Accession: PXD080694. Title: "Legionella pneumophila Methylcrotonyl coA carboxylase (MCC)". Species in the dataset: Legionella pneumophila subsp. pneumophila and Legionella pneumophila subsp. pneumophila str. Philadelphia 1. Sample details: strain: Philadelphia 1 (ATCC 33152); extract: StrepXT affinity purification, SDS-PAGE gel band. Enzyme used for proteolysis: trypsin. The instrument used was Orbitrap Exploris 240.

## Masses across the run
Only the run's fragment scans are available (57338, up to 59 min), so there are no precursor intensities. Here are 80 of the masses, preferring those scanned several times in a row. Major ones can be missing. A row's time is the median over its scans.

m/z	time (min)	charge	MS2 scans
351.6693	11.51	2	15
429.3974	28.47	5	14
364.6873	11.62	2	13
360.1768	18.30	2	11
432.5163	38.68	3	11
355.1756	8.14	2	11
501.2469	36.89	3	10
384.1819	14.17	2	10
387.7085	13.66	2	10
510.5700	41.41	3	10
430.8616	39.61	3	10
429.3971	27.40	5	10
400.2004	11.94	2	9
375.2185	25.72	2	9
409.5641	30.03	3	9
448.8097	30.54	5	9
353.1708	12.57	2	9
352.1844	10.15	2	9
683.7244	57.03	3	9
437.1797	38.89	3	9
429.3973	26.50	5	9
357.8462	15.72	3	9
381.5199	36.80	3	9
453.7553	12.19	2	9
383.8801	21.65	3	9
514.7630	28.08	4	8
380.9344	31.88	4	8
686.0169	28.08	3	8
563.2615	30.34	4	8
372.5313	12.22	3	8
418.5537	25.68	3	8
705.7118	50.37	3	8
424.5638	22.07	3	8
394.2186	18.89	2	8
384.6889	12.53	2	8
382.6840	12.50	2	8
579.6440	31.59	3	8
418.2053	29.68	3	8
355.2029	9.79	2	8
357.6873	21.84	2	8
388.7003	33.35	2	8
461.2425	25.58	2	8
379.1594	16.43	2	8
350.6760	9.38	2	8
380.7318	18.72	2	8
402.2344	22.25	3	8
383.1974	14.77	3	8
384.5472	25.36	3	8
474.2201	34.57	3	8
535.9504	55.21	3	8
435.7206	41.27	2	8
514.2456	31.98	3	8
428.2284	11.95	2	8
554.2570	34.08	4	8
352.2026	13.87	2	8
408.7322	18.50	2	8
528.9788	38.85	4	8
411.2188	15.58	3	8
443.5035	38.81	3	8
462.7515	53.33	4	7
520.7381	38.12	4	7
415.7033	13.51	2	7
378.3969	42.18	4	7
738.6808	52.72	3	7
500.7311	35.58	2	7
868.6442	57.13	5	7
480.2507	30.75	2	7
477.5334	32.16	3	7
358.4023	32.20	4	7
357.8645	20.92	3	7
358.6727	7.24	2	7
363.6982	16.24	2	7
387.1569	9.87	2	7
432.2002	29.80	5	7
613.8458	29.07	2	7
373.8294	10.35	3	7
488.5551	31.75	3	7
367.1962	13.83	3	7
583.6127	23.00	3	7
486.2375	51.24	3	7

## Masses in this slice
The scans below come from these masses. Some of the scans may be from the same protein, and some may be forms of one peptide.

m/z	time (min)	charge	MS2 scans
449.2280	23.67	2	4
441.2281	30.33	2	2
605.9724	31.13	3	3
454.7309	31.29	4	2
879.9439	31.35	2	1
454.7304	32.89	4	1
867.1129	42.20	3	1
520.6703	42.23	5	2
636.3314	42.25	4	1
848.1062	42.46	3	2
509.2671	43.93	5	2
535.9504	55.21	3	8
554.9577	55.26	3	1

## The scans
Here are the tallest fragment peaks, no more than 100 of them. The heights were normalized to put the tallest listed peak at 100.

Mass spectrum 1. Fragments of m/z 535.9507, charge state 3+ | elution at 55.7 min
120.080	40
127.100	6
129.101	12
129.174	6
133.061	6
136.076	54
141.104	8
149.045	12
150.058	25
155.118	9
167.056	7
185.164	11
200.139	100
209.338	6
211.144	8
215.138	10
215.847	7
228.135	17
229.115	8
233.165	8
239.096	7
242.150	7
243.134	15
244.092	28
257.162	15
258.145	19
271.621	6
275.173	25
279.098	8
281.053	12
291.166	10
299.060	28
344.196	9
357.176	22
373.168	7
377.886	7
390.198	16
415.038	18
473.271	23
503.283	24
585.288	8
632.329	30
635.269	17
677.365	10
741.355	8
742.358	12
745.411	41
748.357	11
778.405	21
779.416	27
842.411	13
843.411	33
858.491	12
Marked peaks: 136.08 = imm. Y | 745.41 = y6 | 632.33 = y5 | 275.17 = y2 | 503.28 = y4 | 357.18 = internal IDQ | 258.15 = y2-17 | 635.27 = b5 | 390.20 = y3 | 257.16 = y2-18 | 129.10 = y1-18 | 858.49 = y7 | 748.36 = b6 | 279.10 = b2 | 373.17 = y3-17
Peptide: YDIDQLIIEIDQK (confidence 50%); else YDLDQLIIEIDQK (confidence 50%)
Source protein: Biotin carboxylase (lpg1829, Q5ZUG9)

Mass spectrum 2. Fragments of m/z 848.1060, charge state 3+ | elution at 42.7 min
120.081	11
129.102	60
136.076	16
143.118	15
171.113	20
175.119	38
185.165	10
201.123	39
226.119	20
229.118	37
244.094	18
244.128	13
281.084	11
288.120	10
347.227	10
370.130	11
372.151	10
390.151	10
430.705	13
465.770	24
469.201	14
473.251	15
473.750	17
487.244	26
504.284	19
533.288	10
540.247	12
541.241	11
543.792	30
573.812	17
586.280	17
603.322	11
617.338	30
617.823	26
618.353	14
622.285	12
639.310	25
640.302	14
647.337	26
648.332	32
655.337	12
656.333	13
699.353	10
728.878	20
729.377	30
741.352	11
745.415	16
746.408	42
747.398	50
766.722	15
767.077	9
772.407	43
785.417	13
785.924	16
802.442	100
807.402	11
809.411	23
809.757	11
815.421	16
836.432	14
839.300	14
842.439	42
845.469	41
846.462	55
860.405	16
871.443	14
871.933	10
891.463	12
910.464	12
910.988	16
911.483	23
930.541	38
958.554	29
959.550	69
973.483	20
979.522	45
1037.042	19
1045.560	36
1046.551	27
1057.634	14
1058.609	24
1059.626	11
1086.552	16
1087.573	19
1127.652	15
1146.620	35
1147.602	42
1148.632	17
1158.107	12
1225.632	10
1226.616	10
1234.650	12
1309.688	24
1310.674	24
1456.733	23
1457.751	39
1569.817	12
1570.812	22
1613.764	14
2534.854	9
Marked peaks: 802.44 = y7 | 842.44 = precursor-17^3+ | 201.12 = a2 | 175.12 = y1 | 930.54 = y8 | 229.12 = b2 | 1045.56 = y9 | 1146.62 = y10 | 543.79 = b9^2+ | 729.38 = y12^2+ isotope | 487.24 = b8^2+ | 1309.69 = y11 | 465.77 = y8^2+ | 1456.73 = y12 | 1570.81 = y13 isotope | 973.48 = b8 | 728.88 = y12^2+ | 504.28 = y4 | 586.28 = b5 | 573.81 = y10^2+ | 136.08 = imm. Y | 745.42 = y6 | 860.41 = b7 | 1086.55 = b9 | 785.92 = y13^2+ isotope | 244.13 = y4-17^2+ | 785.42 = y13^2+ | 430.71 = b7^2+ | 1569.82 = y13 | 655.34 = y11^2+ | 120.08 = imm. F | 390.15 = internal DHH
Peptide: VENKDHHLIFYTDKGQLSIER (confidence 99%)
Source protein: Biotin carboxylase (lpg1829, Q5ZUG9)

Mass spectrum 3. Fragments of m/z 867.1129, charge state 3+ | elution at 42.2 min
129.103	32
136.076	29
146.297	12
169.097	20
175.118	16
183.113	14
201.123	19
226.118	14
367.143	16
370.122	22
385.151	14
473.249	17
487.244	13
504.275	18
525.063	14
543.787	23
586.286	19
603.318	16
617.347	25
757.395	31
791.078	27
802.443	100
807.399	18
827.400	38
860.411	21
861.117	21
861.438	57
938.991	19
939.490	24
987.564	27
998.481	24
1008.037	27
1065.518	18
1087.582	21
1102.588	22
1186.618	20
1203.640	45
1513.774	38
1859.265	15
Relative to scan 2, this peptide measures about 57.02 Da heavier. Recurring here: that scan's b5, b7, b8^2+, b9^2+, y1, y4 and y7. Shifted by that mass, divided by the ion's charge: scan 2's y8 to 987.56, y9 to 1102.59, y10 to 1203.64, y12 to 1513.77, y12^2+ to 757.40.
Marked peaks: 802.44 = y7 | 861.44 = precursor-17^3+ | 1203.64 = y10 | 1513.77 = y12 | 757.40 = y12^2+ | 136.08 = imm. Y | 987.56 = y8 | 791.08 = y19^3+ | 939.49 = y15^2+ isotope | 543.79 = b9^2+ | 1102.59 = y9 | 861.12 = precursor-18^3+ | 860.41 = b7 | 1186.62 = y10-17 | 201.12 = a2 | 586.29 = b5 | 938.99 = y15^2+ | 504.28 = y4 | 175.12 = y1 | 487.24 = b8^2+
Peptide: VENKDHHLIFYTDK(cam)GQLSIER (confidence 75%)
Source protein: Biotin carboxylase (lpg1829, Q5ZUG9), if the peptide is right

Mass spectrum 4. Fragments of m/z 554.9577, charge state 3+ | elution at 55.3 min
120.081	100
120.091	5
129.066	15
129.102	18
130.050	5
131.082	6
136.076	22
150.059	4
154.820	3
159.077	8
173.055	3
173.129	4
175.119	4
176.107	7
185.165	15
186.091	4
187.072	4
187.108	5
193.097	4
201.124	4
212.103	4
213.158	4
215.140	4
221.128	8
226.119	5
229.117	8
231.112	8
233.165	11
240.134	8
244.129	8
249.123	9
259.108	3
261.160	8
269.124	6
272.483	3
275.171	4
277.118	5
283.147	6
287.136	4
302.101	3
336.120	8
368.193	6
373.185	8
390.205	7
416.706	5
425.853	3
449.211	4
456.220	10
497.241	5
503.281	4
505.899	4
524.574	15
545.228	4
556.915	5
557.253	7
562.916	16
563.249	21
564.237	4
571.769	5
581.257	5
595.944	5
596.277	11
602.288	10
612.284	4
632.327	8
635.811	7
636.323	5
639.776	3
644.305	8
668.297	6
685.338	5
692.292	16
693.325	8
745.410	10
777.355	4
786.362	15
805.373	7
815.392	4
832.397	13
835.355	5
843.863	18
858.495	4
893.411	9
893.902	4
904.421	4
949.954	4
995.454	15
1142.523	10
Marked peaks: 136.08 = imm. Y | 129.10 = y1-18 | 692.29 = b5 | 745.41 = y6 | 336.12 = b2 | 632.33 = y5 | 390.21 = y3 | 805.37 = b6 | 503.28 = y4 | 858.50 = y7 | 193.10 = a1 | 449.21 = b3 | 275.17 = y2 | 564.24 = b4
Peptide: (cam)-YDIDQLIIEIDQK (confidence 20%); else (cam)-YDLDQLIIEIDQK (confidence 20%)
Source protein: Biotin carboxylase (lpg1829, Q5ZUG9), if the peptide is right

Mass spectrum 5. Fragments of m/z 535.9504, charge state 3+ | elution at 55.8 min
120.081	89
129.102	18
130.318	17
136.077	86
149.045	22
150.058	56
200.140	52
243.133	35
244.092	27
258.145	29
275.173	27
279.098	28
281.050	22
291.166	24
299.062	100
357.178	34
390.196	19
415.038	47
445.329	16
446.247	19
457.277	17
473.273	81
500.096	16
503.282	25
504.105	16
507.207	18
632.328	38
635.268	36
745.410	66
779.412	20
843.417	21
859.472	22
Marked peaks: 136.08 = imm. Y | 745.41 = y6 | 632.33 = y5 | 635.27 = b5 | 357.18 = internal IDQ | 258.15 = y2-17 | 279.10 = b2 | 275.17 = y2 | 503.28 = y4 | 843.42 = b7-18 | 390.20 = y3 | 507.21 = b4 | 129.10 = y1-18
Peptide: YDIDQLIIEIDQK (confidence 50%); else YDLDQLIIEIDQK (confidence 50%)
Source protein: Biotin carboxylase (lpg1829, Q5ZUG9)

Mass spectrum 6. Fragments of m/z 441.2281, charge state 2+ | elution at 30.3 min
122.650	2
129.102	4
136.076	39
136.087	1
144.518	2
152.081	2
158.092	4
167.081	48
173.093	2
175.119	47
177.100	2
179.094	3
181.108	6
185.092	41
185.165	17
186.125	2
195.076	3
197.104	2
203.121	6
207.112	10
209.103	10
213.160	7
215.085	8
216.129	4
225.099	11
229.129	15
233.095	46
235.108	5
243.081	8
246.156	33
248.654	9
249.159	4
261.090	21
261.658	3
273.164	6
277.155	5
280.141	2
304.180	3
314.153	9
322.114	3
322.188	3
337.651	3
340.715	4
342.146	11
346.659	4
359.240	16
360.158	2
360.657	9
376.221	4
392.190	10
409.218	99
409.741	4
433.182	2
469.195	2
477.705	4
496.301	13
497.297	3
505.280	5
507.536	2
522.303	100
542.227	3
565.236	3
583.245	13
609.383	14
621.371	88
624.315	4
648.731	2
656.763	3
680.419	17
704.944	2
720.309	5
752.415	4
Marked peaks: 522.30 = y4 | 409.22 = y3 | 621.37 = y5 | 175.12 = y1 | 233.10 = a2 | 136.08 = imm. Y | 246.16 = y2 | 261.09 = b2 | 185.17 = internal VI-28 | 229.13 = y2-17 | 342.15 = b3-18 | 392.19 = y3-17 | 207.11 = internal YA-28 | 243.08 = b2-18 | 213.16 = internal VI | 235.11 = internal YA | 277.16 = internal IY | 505.28 = y4-17 | 158.09 = y1-17 | 249.16 = internal IY-28 | 376.22 = internal VIY | 752.42 = y6 | 261.66 = y4^2+ | 360.16 = b3
Peptide: EMVIYAR (confidence 90%)
Source protein: Biotin carboxylase (lpg1829, Q5ZUG9)
Likely also present: HSGVSDHYAENDAHALHLAR/5 at m/z 440.81, with 225.10 = b2 | 359.24 = y3 | 496.30 = y4 | 583.25 = b6 | 609.38 = y5 | 680.42 = y6 | 720.31 = b7

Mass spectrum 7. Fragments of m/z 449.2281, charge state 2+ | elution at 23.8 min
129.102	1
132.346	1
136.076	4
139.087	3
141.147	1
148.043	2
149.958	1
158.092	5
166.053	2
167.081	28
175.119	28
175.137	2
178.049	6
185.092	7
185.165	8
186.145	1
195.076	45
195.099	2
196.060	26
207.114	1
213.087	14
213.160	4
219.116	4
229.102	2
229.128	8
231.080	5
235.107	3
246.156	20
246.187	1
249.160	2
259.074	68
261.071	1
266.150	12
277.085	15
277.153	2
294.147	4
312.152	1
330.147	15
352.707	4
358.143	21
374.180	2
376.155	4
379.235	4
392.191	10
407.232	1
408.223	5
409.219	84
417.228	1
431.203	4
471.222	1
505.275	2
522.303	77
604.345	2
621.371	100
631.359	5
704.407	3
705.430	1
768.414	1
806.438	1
Against scan 6, the neutral mass is about 16.00 Da heavier. The peaks in common include that scan's y1, y2, y3, y4 and y5. Shifted by that mass: that scan's b2 to 277.09, b3 to 376.16.
Marked peaks: 621.37 = y5 | 409.22 = y3 | 522.30 = y4 | 259.07 = b2-18 | 175.12 = y1 | 358.14 = b3-18 | 246.16 = y2 | 277.09 = b2 | 213.09 = b2-64 | 392.19 = y3-17 | 229.13 = y2-17 | 185.17 = internal VI-28 | 158.09 = y1-17 | 136.08 = imm. Y | 213.16 = internal VI | 376.16 = b3 | 235.11 = internal YA | 704.41 = y6-64 | 277.15 = internal IY | 505.28 = y4-17 | 249.16 = internal IY-28 | 604.35 = y5-17 | 207.11 = internal YA-28 | 417.23 = precursor-64^2+ | 471.22 = b4-18
Peptide: EM(ox)VIYAR (confidence 99%)
Source protein: Biotin carboxylase (lpg1829, Q5ZUG9)

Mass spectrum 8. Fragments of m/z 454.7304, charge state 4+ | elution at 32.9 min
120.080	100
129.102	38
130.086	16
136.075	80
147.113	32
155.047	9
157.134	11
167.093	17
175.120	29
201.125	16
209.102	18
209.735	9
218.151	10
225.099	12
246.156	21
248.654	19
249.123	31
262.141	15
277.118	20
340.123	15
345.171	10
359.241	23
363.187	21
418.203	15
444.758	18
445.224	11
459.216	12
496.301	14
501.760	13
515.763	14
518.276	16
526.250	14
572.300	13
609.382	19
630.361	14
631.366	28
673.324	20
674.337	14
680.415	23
Marked peaks: 120.08 = imm. F | 136.08 = imm. Y | 129.10 = a1 | 147.11 = y1 | 363.19 = y3 | 673.32 = y5 | 130.09 = y1-17 | 262.14 = y2 | 526.25 = y4 | 515.76 = b8^2+ | 572.30 = b9^2+ | 459.22 = b7^2+ | 345.17 = y3-18
Peptide: (cam)-VENKDHHLIFYTDK (confidence 30%); else VENK(cam)DHHLIFYTDK (confidence 15%); else VENKDHH(cam)LIFYTDK (confidence 10%); else VENKDH(cam)HLIFYTDK (confidence 10%)
Source protein: Biotin carboxylase (lpg1829, Q5ZUG9), if the peptide is right

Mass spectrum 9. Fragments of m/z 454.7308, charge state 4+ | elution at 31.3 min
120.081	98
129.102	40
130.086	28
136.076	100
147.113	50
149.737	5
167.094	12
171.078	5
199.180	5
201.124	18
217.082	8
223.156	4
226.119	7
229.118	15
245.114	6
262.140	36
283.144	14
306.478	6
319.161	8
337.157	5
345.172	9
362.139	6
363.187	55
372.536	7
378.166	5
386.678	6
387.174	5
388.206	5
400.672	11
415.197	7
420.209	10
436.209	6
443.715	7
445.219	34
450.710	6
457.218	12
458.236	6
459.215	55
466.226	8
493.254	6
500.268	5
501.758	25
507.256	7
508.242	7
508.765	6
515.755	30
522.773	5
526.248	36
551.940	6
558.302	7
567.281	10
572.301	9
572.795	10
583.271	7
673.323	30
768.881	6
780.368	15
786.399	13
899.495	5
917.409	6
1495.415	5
Marked peaks: 136.08 = imm. Y | 120.08 = imm. F | 363.19 = y3 | 459.22 = b7^2+ | 147.11 = y1 | 129.10 = y1-18 | 262.14 = y2 | 526.25 = y4 | 515.76 = b8^2+ | 673.32 = y5 | 130.09 = y1-17 | 201.12 = a2 | 229.12 = b2 | 780.37 = b6 | 786.40 = y6 | 345.17 = y3-18 | 572.30 = b9^2+ | 217.08 = internal TD | 508.24 = y4-18 | 450.71 = b7-17^2+ | 917.41 = b7 | 245.11 = y2-17 | 306.48 = b7^3+ | 768.88 = b12-18^2+ | 388.21 = internal HHL | 337.16 = y5^2+ | 899.50 = y7
Peptide: VENK(cam)DHHLIFYTDK (confidence 35%); else VENKDH(cam)HLIFYTDK (confidence 20%); else VENKD(cam)HHLIFYTDK (confidence 10%); else VENKDHH(cam)LIFYTDK (confidence 5%)
Source protein: Biotin carboxylase (lpg1829, Q5ZUG9), if the peptide is right

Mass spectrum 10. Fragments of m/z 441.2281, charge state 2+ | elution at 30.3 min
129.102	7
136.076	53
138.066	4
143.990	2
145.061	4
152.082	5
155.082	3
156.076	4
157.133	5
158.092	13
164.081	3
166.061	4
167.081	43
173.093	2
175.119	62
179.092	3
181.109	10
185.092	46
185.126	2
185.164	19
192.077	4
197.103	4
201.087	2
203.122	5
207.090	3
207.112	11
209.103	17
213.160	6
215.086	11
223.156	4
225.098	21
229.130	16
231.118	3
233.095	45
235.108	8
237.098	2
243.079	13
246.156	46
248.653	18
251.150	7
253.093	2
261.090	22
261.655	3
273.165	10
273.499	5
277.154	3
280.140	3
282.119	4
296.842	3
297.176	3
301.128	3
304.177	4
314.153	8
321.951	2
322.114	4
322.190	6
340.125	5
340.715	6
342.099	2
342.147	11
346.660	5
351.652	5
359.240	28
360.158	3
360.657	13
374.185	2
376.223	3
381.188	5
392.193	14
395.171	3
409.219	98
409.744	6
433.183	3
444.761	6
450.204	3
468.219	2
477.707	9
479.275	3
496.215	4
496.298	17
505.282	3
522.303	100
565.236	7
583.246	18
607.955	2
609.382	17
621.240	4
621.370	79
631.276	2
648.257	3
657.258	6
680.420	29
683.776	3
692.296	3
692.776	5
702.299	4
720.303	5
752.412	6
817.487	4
Same precursor as scan 6 and at about the same time. The peaks in common include that scan's b3, y1, y2, y3, y4, y4^2+, y5 and y6.
Marked peaks: 522.30 = y4 | 409.22 = y3 | 621.37 = y5 | 175.12 = y1 | 136.08 = imm. Y | 246.16 = y2 | 233.10 = a2 | 261.09 = b2 | 185.16 = internal VI-28 | 229.13 = y2-17 | 392.19 = y3-17 | 243.08 = b2-18 | 158.09 = y1-17 | 342.15 = b3-18 | 207.11 = internal YA-28 | 235.11 = internal YA | 213.16 = internal VI | 752.41 = y6 | 203.12 = internal MV-28 | 277.15 = internal IY | 376.22 = internal VIY | 360.16 = b3 | 231.12 = internal MV | 261.66 = y4^2+
Peptide: EMVIYAR (confidence 90%)
Source protein: Biotin carboxylase (lpg1829, Q5ZUG9)
Likely also present: HSGVSDHYAENDAHALHLAR/5 at m/z 440.81, with 225.10 = b2 | 282.12 = b3 | 359.24 = y3 | 381.19 = b4 | 468.22 = b5 | 496.30 = y4 | 583.25 = b6 | 609.38 = y5 | 680.42 = y6 | 720.30 = b7

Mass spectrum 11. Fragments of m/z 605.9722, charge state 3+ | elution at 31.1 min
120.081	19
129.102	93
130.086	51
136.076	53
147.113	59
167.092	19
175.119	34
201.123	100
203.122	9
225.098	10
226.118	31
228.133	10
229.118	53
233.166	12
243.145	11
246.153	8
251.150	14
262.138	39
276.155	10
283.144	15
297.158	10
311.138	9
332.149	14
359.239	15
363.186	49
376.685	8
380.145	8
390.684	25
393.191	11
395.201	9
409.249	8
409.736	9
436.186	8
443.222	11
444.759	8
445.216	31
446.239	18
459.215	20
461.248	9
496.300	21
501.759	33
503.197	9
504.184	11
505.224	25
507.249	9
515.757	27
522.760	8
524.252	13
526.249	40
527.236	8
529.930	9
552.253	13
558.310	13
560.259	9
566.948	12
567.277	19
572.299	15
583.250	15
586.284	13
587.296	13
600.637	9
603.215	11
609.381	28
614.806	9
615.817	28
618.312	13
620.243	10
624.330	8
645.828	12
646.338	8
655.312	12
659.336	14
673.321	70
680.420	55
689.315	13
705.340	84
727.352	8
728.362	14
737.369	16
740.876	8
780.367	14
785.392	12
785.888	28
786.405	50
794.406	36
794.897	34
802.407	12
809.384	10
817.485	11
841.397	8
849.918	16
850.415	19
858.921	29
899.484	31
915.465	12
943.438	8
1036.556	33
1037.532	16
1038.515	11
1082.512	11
Marked peaks: 201.12 = a2 | 129.10 = y1-18 | 673.32 = y5 | 147.11 = y1 | 229.12 = b2 | 136.08 = imm. Y | 130.09 = y1-17 | 786.41 = y6 | 363.19 = y3 | 526.25 = y4 | 262.14 = y2 | 794.41 = y12^2+ | 1036.56 = y8 | 899.48 = y7 | 858.92 = y13^2+ | 785.89 = y12-17^2+ | 615.82 = y9^2+ | 515.76 = b8^2+ | 390.68 = b6^2+ | 459.22 = b7^2+ | 120.08 = imm. F | 850.42 = y13-17^2+ | 737.37 = y11^2+ | 849.92 = y13-18^2+ | 283.14 = internal FY-28 | 572.30 = b9^2+ | 332.15 = internal H(cam)H | 251.15 = internal HL | 780.37 = b6 | 728.36 = y11-18^2+ | 586.28 = b5 | 552.25 = internal NKDH(cam) | 645.83 = b10^2+ | 655.31 = y5-18 | 785.39 = y12-18^2+ | 243.15 = internal NK | 507.25 = b8-17^2+ | 560.26 = internal DH(cam)HL | 311.14 = internal FY | 727.35 = b11^2+ | 380.15 = internal YTD
Peptide: VENKDH(cam)HLIFYTDK (confidence 65%); else VENK(cam)DHHLIFYTDK (confidence 5%)
Source protein: Biotin carboxylase (lpg1829, Q5ZUG9), if the peptide is right

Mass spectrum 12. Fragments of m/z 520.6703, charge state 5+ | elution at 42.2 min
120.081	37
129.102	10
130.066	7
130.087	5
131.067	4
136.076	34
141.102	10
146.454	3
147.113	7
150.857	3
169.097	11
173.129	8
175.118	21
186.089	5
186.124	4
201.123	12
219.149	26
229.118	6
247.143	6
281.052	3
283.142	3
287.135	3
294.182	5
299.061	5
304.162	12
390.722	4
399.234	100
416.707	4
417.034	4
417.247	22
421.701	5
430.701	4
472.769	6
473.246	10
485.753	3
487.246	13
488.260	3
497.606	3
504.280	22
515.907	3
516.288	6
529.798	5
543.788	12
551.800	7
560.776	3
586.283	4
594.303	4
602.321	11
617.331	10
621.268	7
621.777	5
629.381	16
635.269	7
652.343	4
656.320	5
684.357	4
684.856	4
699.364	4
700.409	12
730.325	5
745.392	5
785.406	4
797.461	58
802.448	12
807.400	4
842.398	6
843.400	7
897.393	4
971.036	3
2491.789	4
Relative to scan 2, the neutral mass is about 57.02 Da heavier. The peaks in common include that scan's b2, b5, b7^2+, b8^2+, b9^2+, y1, y4 and y7. Moved by the same mass, divided by the ion's charge: scan 2's y10^2+ to 602.32.
Marked peaks: 399.23 = y3-18 | 120.08 = imm. F | 136.08 = imm. Y | 504.28 = y4 | 417.25 = y3 | 175.12 = y1 | 487.25 = b8^2+ | 543.79 = b9^2+ | 802.45 = y7 | 304.16 = y2 | 201.12 = a2 | 602.32 = y10^2+ | 617.33 = b10^2+ | 551.80 = y9^2+ | 842.40 = b7-18 | 229.12 = b2 | 421.70 = b7-18^2+ | 186.09 = internal GQ | 430.70 = b7^2+ | 699.36 = b17^3+ | 785.41 = y7-17 | 586.28 = b5 | 287.14 = y2-17
Peptide: VENKDHHLIFYTDK(cam)GQLSIER (confidence 60%); else VENKDHHLIFYTD(cam)KGQLSIER (confidence 15%)
Source protein: Biotin carboxylase (lpg1829, Q5ZUG9), if the peptide is right

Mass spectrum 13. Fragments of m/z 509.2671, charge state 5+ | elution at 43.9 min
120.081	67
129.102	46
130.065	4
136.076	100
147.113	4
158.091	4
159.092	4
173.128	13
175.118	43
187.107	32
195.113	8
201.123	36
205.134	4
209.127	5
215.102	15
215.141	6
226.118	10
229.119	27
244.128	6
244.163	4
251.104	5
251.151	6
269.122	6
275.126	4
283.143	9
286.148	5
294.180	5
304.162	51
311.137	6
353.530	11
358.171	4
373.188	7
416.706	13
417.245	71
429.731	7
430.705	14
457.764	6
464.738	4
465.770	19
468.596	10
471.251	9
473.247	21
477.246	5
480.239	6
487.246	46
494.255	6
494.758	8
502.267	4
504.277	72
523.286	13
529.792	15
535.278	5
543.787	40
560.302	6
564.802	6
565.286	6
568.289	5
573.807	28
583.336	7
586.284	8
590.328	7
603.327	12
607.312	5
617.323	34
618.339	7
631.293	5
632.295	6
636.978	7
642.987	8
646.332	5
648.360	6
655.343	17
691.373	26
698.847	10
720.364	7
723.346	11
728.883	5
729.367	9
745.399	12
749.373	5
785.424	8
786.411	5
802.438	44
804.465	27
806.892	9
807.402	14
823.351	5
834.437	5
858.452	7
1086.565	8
Same neutral mass as scan 2, in a different charge state. Recurring here: scan 2's y1, y4, y7, y8^2+, y10^2+, y11^2+, y12^2+ and y13^2+.
Marked peaks: 136.08 = imm. Y | 504.28 = y4 | 417.25 = y3 | 120.08 = imm. F | 304.16 = y2 | 487.25 = b8^2+ | 802.44 = y7 | 175.12 = y1 | 543.79 = b9^2+ | 201.12 = a2 | 617.32 = b10^2+ | 573.81 = y10^2+ | 229.12 = b2 | 465.77 = y8^2+ | 655.34 = y11^2+ | 430.71 = b7^2+ | 523.29 = y9^2+ | 723.35 = b6 | 698.85 = b11^2+ | 806.89 = b13^2+ | 283.14 = internal FY-28 | 471.25 = b4 | 785.42 = y13^2+ | 586.28 = b5 | 1086.57 = b9 | 720.36 = y12-17^2+ | 564.80 = y10-18^2+ | 251.15 = internal HL | 244.13 = y4-17^2+ | 311.14 = internal FY | 565.29 = y10-17^2+ | 286.15 = y2-18 | 209.13 = y3^2+ | 728.88 = y12^2+ | 646.33 = y11-18^2+ | 749.37 = b12^2+ | 535.28 = b9-17^2+ | 358.17 = internal NKD | 275.13 = internal HH | 158.09 = y1-17
Peptide: VENKDHHLIFYTDKGQLSIER (confidence 99%)
Source protein: Biotin carboxylase (lpg1829, Q5ZUG9)

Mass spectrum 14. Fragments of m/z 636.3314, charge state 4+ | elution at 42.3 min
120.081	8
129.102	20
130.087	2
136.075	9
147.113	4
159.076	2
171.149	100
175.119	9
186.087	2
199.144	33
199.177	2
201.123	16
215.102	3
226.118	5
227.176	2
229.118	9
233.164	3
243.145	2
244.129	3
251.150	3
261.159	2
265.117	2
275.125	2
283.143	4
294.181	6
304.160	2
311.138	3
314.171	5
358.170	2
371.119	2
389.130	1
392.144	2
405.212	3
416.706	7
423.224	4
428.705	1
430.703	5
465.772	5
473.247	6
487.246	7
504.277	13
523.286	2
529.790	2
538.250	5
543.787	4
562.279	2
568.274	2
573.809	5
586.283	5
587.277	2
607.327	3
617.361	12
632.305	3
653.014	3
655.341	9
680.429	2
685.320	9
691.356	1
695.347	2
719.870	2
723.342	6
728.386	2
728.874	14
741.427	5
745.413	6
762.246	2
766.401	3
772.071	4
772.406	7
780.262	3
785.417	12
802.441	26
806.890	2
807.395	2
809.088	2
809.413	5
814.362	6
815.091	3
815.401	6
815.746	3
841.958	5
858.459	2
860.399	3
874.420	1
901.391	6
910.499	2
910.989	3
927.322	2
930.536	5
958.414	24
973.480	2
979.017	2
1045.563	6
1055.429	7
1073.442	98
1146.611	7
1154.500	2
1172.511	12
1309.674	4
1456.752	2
Same neutral mass as scan 2, at another charge and at about the same time. Shared peaks include that scan's y9, y10, y10^2+, y11, y11^2+, y12, y12^2+ and y13^2+.
Marked peaks: 802.44 = y7 | 201.12 = a2 | 728.87 = y12^2+ | 504.28 = y4 | 617.36 = y5 | 785.42 = y13^2+ | 229.12 = b2 | 136.08 = imm. Y | 175.12 = y1 | 655.34 = y11^2+ | 120.08 = imm. F | 1146.61 = y10 | 487.25 = b8^2+ | 772.41 = y19^3+ isotope | 745.41 = y6 | 723.34 = b6 | 1045.56 = y9 | 930.54 = y8 | 573.81 = y10^2+ | 586.28 = b5 | 841.96 = y14^2+ | 465.77 = y8^2+ | 430.70 = b7^2+ | 772.07 = y19^3+ | 1309.67 = y11 | 543.79 = b9^2+ | 653.01 = y16^3+ | 607.33 = y15^3+ | 244.13 = y4-17^2+ | 860.40 = b7 | 815.09 = y20^3+ | 719.87 = y12-18^2+ | 807.40 = b13^2+ isotope | 1456.75 = y12 | 695.35 = a6 | 523.29 = y9^2+ | 728.39 = y6-17 | 304.16 = y2 | 568.27 = b5-18 | 979.02 = y16^2+ | 973.48 = b8 | 358.17 = internal NKD | 806.89 = b13^2+ | 691.36 = y17^3+
Peptide: VENKDHHLIFYTDKGQLSIER (confidence 99%)
Source protein: Biotin carboxylase (lpg1829, Q5ZUG9)
Likely also present: VVDGSEFDEFK/2 at m/z 636.29, with 147.11 = y1 | 199.14 = b2 | 294.18 = y2 | 314.17 = b3 | 423.22 = y3 | 538.25 = y4 | 685.32 = y5 | 814.36 = y6 | 901.39 = y7 | 958.41 = y8 | 1073.44 = y9 | 1172.51 = y10

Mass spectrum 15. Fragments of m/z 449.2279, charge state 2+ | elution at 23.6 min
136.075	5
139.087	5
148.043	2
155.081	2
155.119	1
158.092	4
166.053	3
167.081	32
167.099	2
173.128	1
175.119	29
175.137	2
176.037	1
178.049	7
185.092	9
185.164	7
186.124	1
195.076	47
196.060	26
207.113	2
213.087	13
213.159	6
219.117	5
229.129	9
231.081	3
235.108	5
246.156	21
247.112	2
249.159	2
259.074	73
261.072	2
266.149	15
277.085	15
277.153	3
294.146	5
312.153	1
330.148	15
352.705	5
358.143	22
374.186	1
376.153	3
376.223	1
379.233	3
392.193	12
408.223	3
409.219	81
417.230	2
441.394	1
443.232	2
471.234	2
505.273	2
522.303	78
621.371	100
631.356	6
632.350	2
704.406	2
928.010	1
The same precursor as scan 7 and at about the same time. Shared peaks include scan 7's b2, b3, y1, y2, y3, y4 and y5.
Marked peaks: 621.37 = y5 | 409.22 = y3 | 522.30 = y4 | 259.07 = b2-18 | 175.12 = y1 | 358.14 = b3-18 | 246.16 = y2 | 277.09 = b2 | 213.09 = b2-64 | 392.19 = y3-17 | 229.13 = y2-17 | 185.16 = internal VI-28 | 213.16 = internal VI | 219.12 = internal M(ox)V-28 | 136.08 = imm. Y | 235.11 = internal YA | 158.09 = y1-17 | 376.15 = b3 | 277.15 = internal IY | 249.16 = internal IY-28 | 207.11 = internal YA-28 | 505.27 = y4-17 | 704.41 = y6-64 | 417.23 = precursor-64^2+ | 247.11 = internal M(ox)V | 312.15 = b3-64 | 376.22 = internal VIY
Peptide: EM(ox)VIYAR (confidence 99%)
Source protein: Biotin carboxylase (lpg1829, Q5ZUG9)

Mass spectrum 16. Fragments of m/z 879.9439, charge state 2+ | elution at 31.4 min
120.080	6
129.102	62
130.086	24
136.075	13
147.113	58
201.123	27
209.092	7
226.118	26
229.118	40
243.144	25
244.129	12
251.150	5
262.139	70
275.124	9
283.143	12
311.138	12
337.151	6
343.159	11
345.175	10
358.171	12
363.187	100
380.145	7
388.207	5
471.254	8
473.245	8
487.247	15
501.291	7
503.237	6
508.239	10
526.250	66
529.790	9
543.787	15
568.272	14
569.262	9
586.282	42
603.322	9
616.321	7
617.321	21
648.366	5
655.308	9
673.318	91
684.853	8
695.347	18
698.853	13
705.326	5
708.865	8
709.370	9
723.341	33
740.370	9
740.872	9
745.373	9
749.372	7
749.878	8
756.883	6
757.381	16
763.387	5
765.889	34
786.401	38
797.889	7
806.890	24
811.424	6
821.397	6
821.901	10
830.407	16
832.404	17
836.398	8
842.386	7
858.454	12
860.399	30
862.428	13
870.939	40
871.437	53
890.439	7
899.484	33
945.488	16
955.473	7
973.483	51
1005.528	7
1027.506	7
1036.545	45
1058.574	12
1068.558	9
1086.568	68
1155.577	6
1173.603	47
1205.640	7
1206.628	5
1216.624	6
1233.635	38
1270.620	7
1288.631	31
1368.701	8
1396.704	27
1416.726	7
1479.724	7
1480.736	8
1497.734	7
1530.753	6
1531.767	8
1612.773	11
Against scan 2, the neutral mass is about 783.42 Da lighter. Shared peaks include scan 2's b2, b5, b7, b8, b8^2+, b9 and b9^2+. Shifted by that mass: that scan's y8 to 147.11 (y1 here), y9 to 262.14 (y2 here), y12 to 673.32 (y5 here), y13 to 786.40 (y6 here).
Marked peaks: 363.19 = y3 | 673.32 = y5 | 262.14 = y2 | 1086.57 = b9 | 526.25 = y4 | 129.10 = y1-18 | 147.11 = y1 | 871.44 = precursor-17^2+ | 973.48 = b8 | 1173.60 = y9 | 1036.55 = y8 | 586.28 = b5 | 870.94 = precursor-18^2+ | 229.12 = b2 | 1233.64 = b10 | 786.40 = y6 | 765.89 = y12^2+ | 899.48 = y7 | 723.34 = b6 | 1288.63 = y10 | 860.40 = b7 | 201.12 = a2 | 1396.70 = b11 | 243.14 = internal NK | 130.09 = y1-17 | 806.89 = b13^2+ | 617.32 = b10^2+ | 695.35 = a6 | 832.40 = a7 | 945.49 = a8 | 830.41 = y13^2+ | 757.38 = y12-17^2+ | 543.79 = b9^2+ | 487.25 = b8^2+ | 568.27 = b5-18 | 136.08 = imm. Y | 698.85 = b11^2+ | 358.17 = internal NKD | 283.14 = internal FY-28 | 311.14 = internal FY | 1058.57 = a9 | 244.13 = y2-18 | 343.16 = b3 | 1612.77 = b13 | 345.18 = y3-18 | 821.90 = y13-17^2+ | 508.24 = y4-18 | 275.12 = internal HH | 655.31 = y5-18 | 709.37 = y11^2+ isotope | 1068.56 = b9-18 | 740.87 = b12-18^2+ isotope | 740.37 = b12-18^2+ | 749.88 = b12^2+ isotope | 1480.74 = b12-18 isotope | 708.87 = y11^2+ | 1368.70 = a11 | 471.25 = b4 | 842.39 = b7-18 | 1270.62 = y10-18 | 797.89 = b13-18^2+ | 1479.72 = b12-18 | 955.47 = b8-18 | 501.29 = internal HHLI | 1497.73 = b12 | 380.15 = internal YTD | 749.37 = b12^2+ | 1205.64 = a10 | 1416.73 = y11 | 503.24 = internal DHHL | 756.88 = y12-18^2+ | 821.40 = y13-18^2+ | 120.08 = imm. F | 705.33 = b6-18 | 251.15 = internal HL | 388.21 = internal HHL
Peptide: VENKDHHLIFYTDK (confidence 99%)
Source protein: Biotin carboxylase (lpg1829, Q5ZUG9)

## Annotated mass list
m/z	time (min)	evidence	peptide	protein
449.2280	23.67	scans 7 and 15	EM(ox)VIYAR	Biotin carboxylase (Q5ZUG9)
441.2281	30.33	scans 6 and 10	EMVIYAR	Biotin carboxylase (Q5ZUG9)
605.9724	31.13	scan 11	VENKDH(cam)HLIFYTDK (uncertain)	Biotin carboxylase (Q5ZUG9), if the peptide is right
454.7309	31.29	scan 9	VENK(cam)DHHLIFYTDK (only a guess)	Biotin carboxylase (Q5ZUG9), if the peptide is right
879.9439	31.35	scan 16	VENKDHHLIFYTDK	Biotin carboxylase (Q5ZUG9)
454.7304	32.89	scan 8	(cam)-VENKDHHLIFYTDK (only a guess)	Biotin carboxylase (Q5ZUG9), if the peptide is right
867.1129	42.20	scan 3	VENKDHHLIFYTDK(cam)GQLSIER (uncertain)	Biotin carboxylase (Q5ZUG9), if the peptide is right
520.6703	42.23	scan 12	VENKDHHLIFYTDK(cam)GQLSIER (uncertain)	Biotin carboxylase (Q5ZUG9), if the peptide is right
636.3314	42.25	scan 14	VENKDHHLIFYTDKGQLSIER	Biotin carboxylase (Q5ZUG9)
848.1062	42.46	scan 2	VENKDHHLIFYTDKGQLSIER	Biotin carboxylase (Q5ZUG9)
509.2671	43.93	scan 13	VENKDHHLIFYTDKGQLSIER	Biotin carboxylase (Q5ZUG9)
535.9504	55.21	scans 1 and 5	YDIDQLIIEIDQK (I or L uncertain)	Biotin carboxylase (Q5ZUG9)
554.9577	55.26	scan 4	(cam)-YDIDQLIIEIDQK (only a guess)	Biotin carboxylase (Q5ZUG9), if the peptide is right

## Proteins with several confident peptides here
- Scans 1, 2, 5, 6, 7, 10, 13, 14, 15 and 16: 4 peptides of Biotin carboxylase (lpg1829, Q5ZUG9). These scans cover residues 545-564 and 570-590 of its 677 residues. Scans 3, 4, 8, 9, 11 and 12 may belong here too.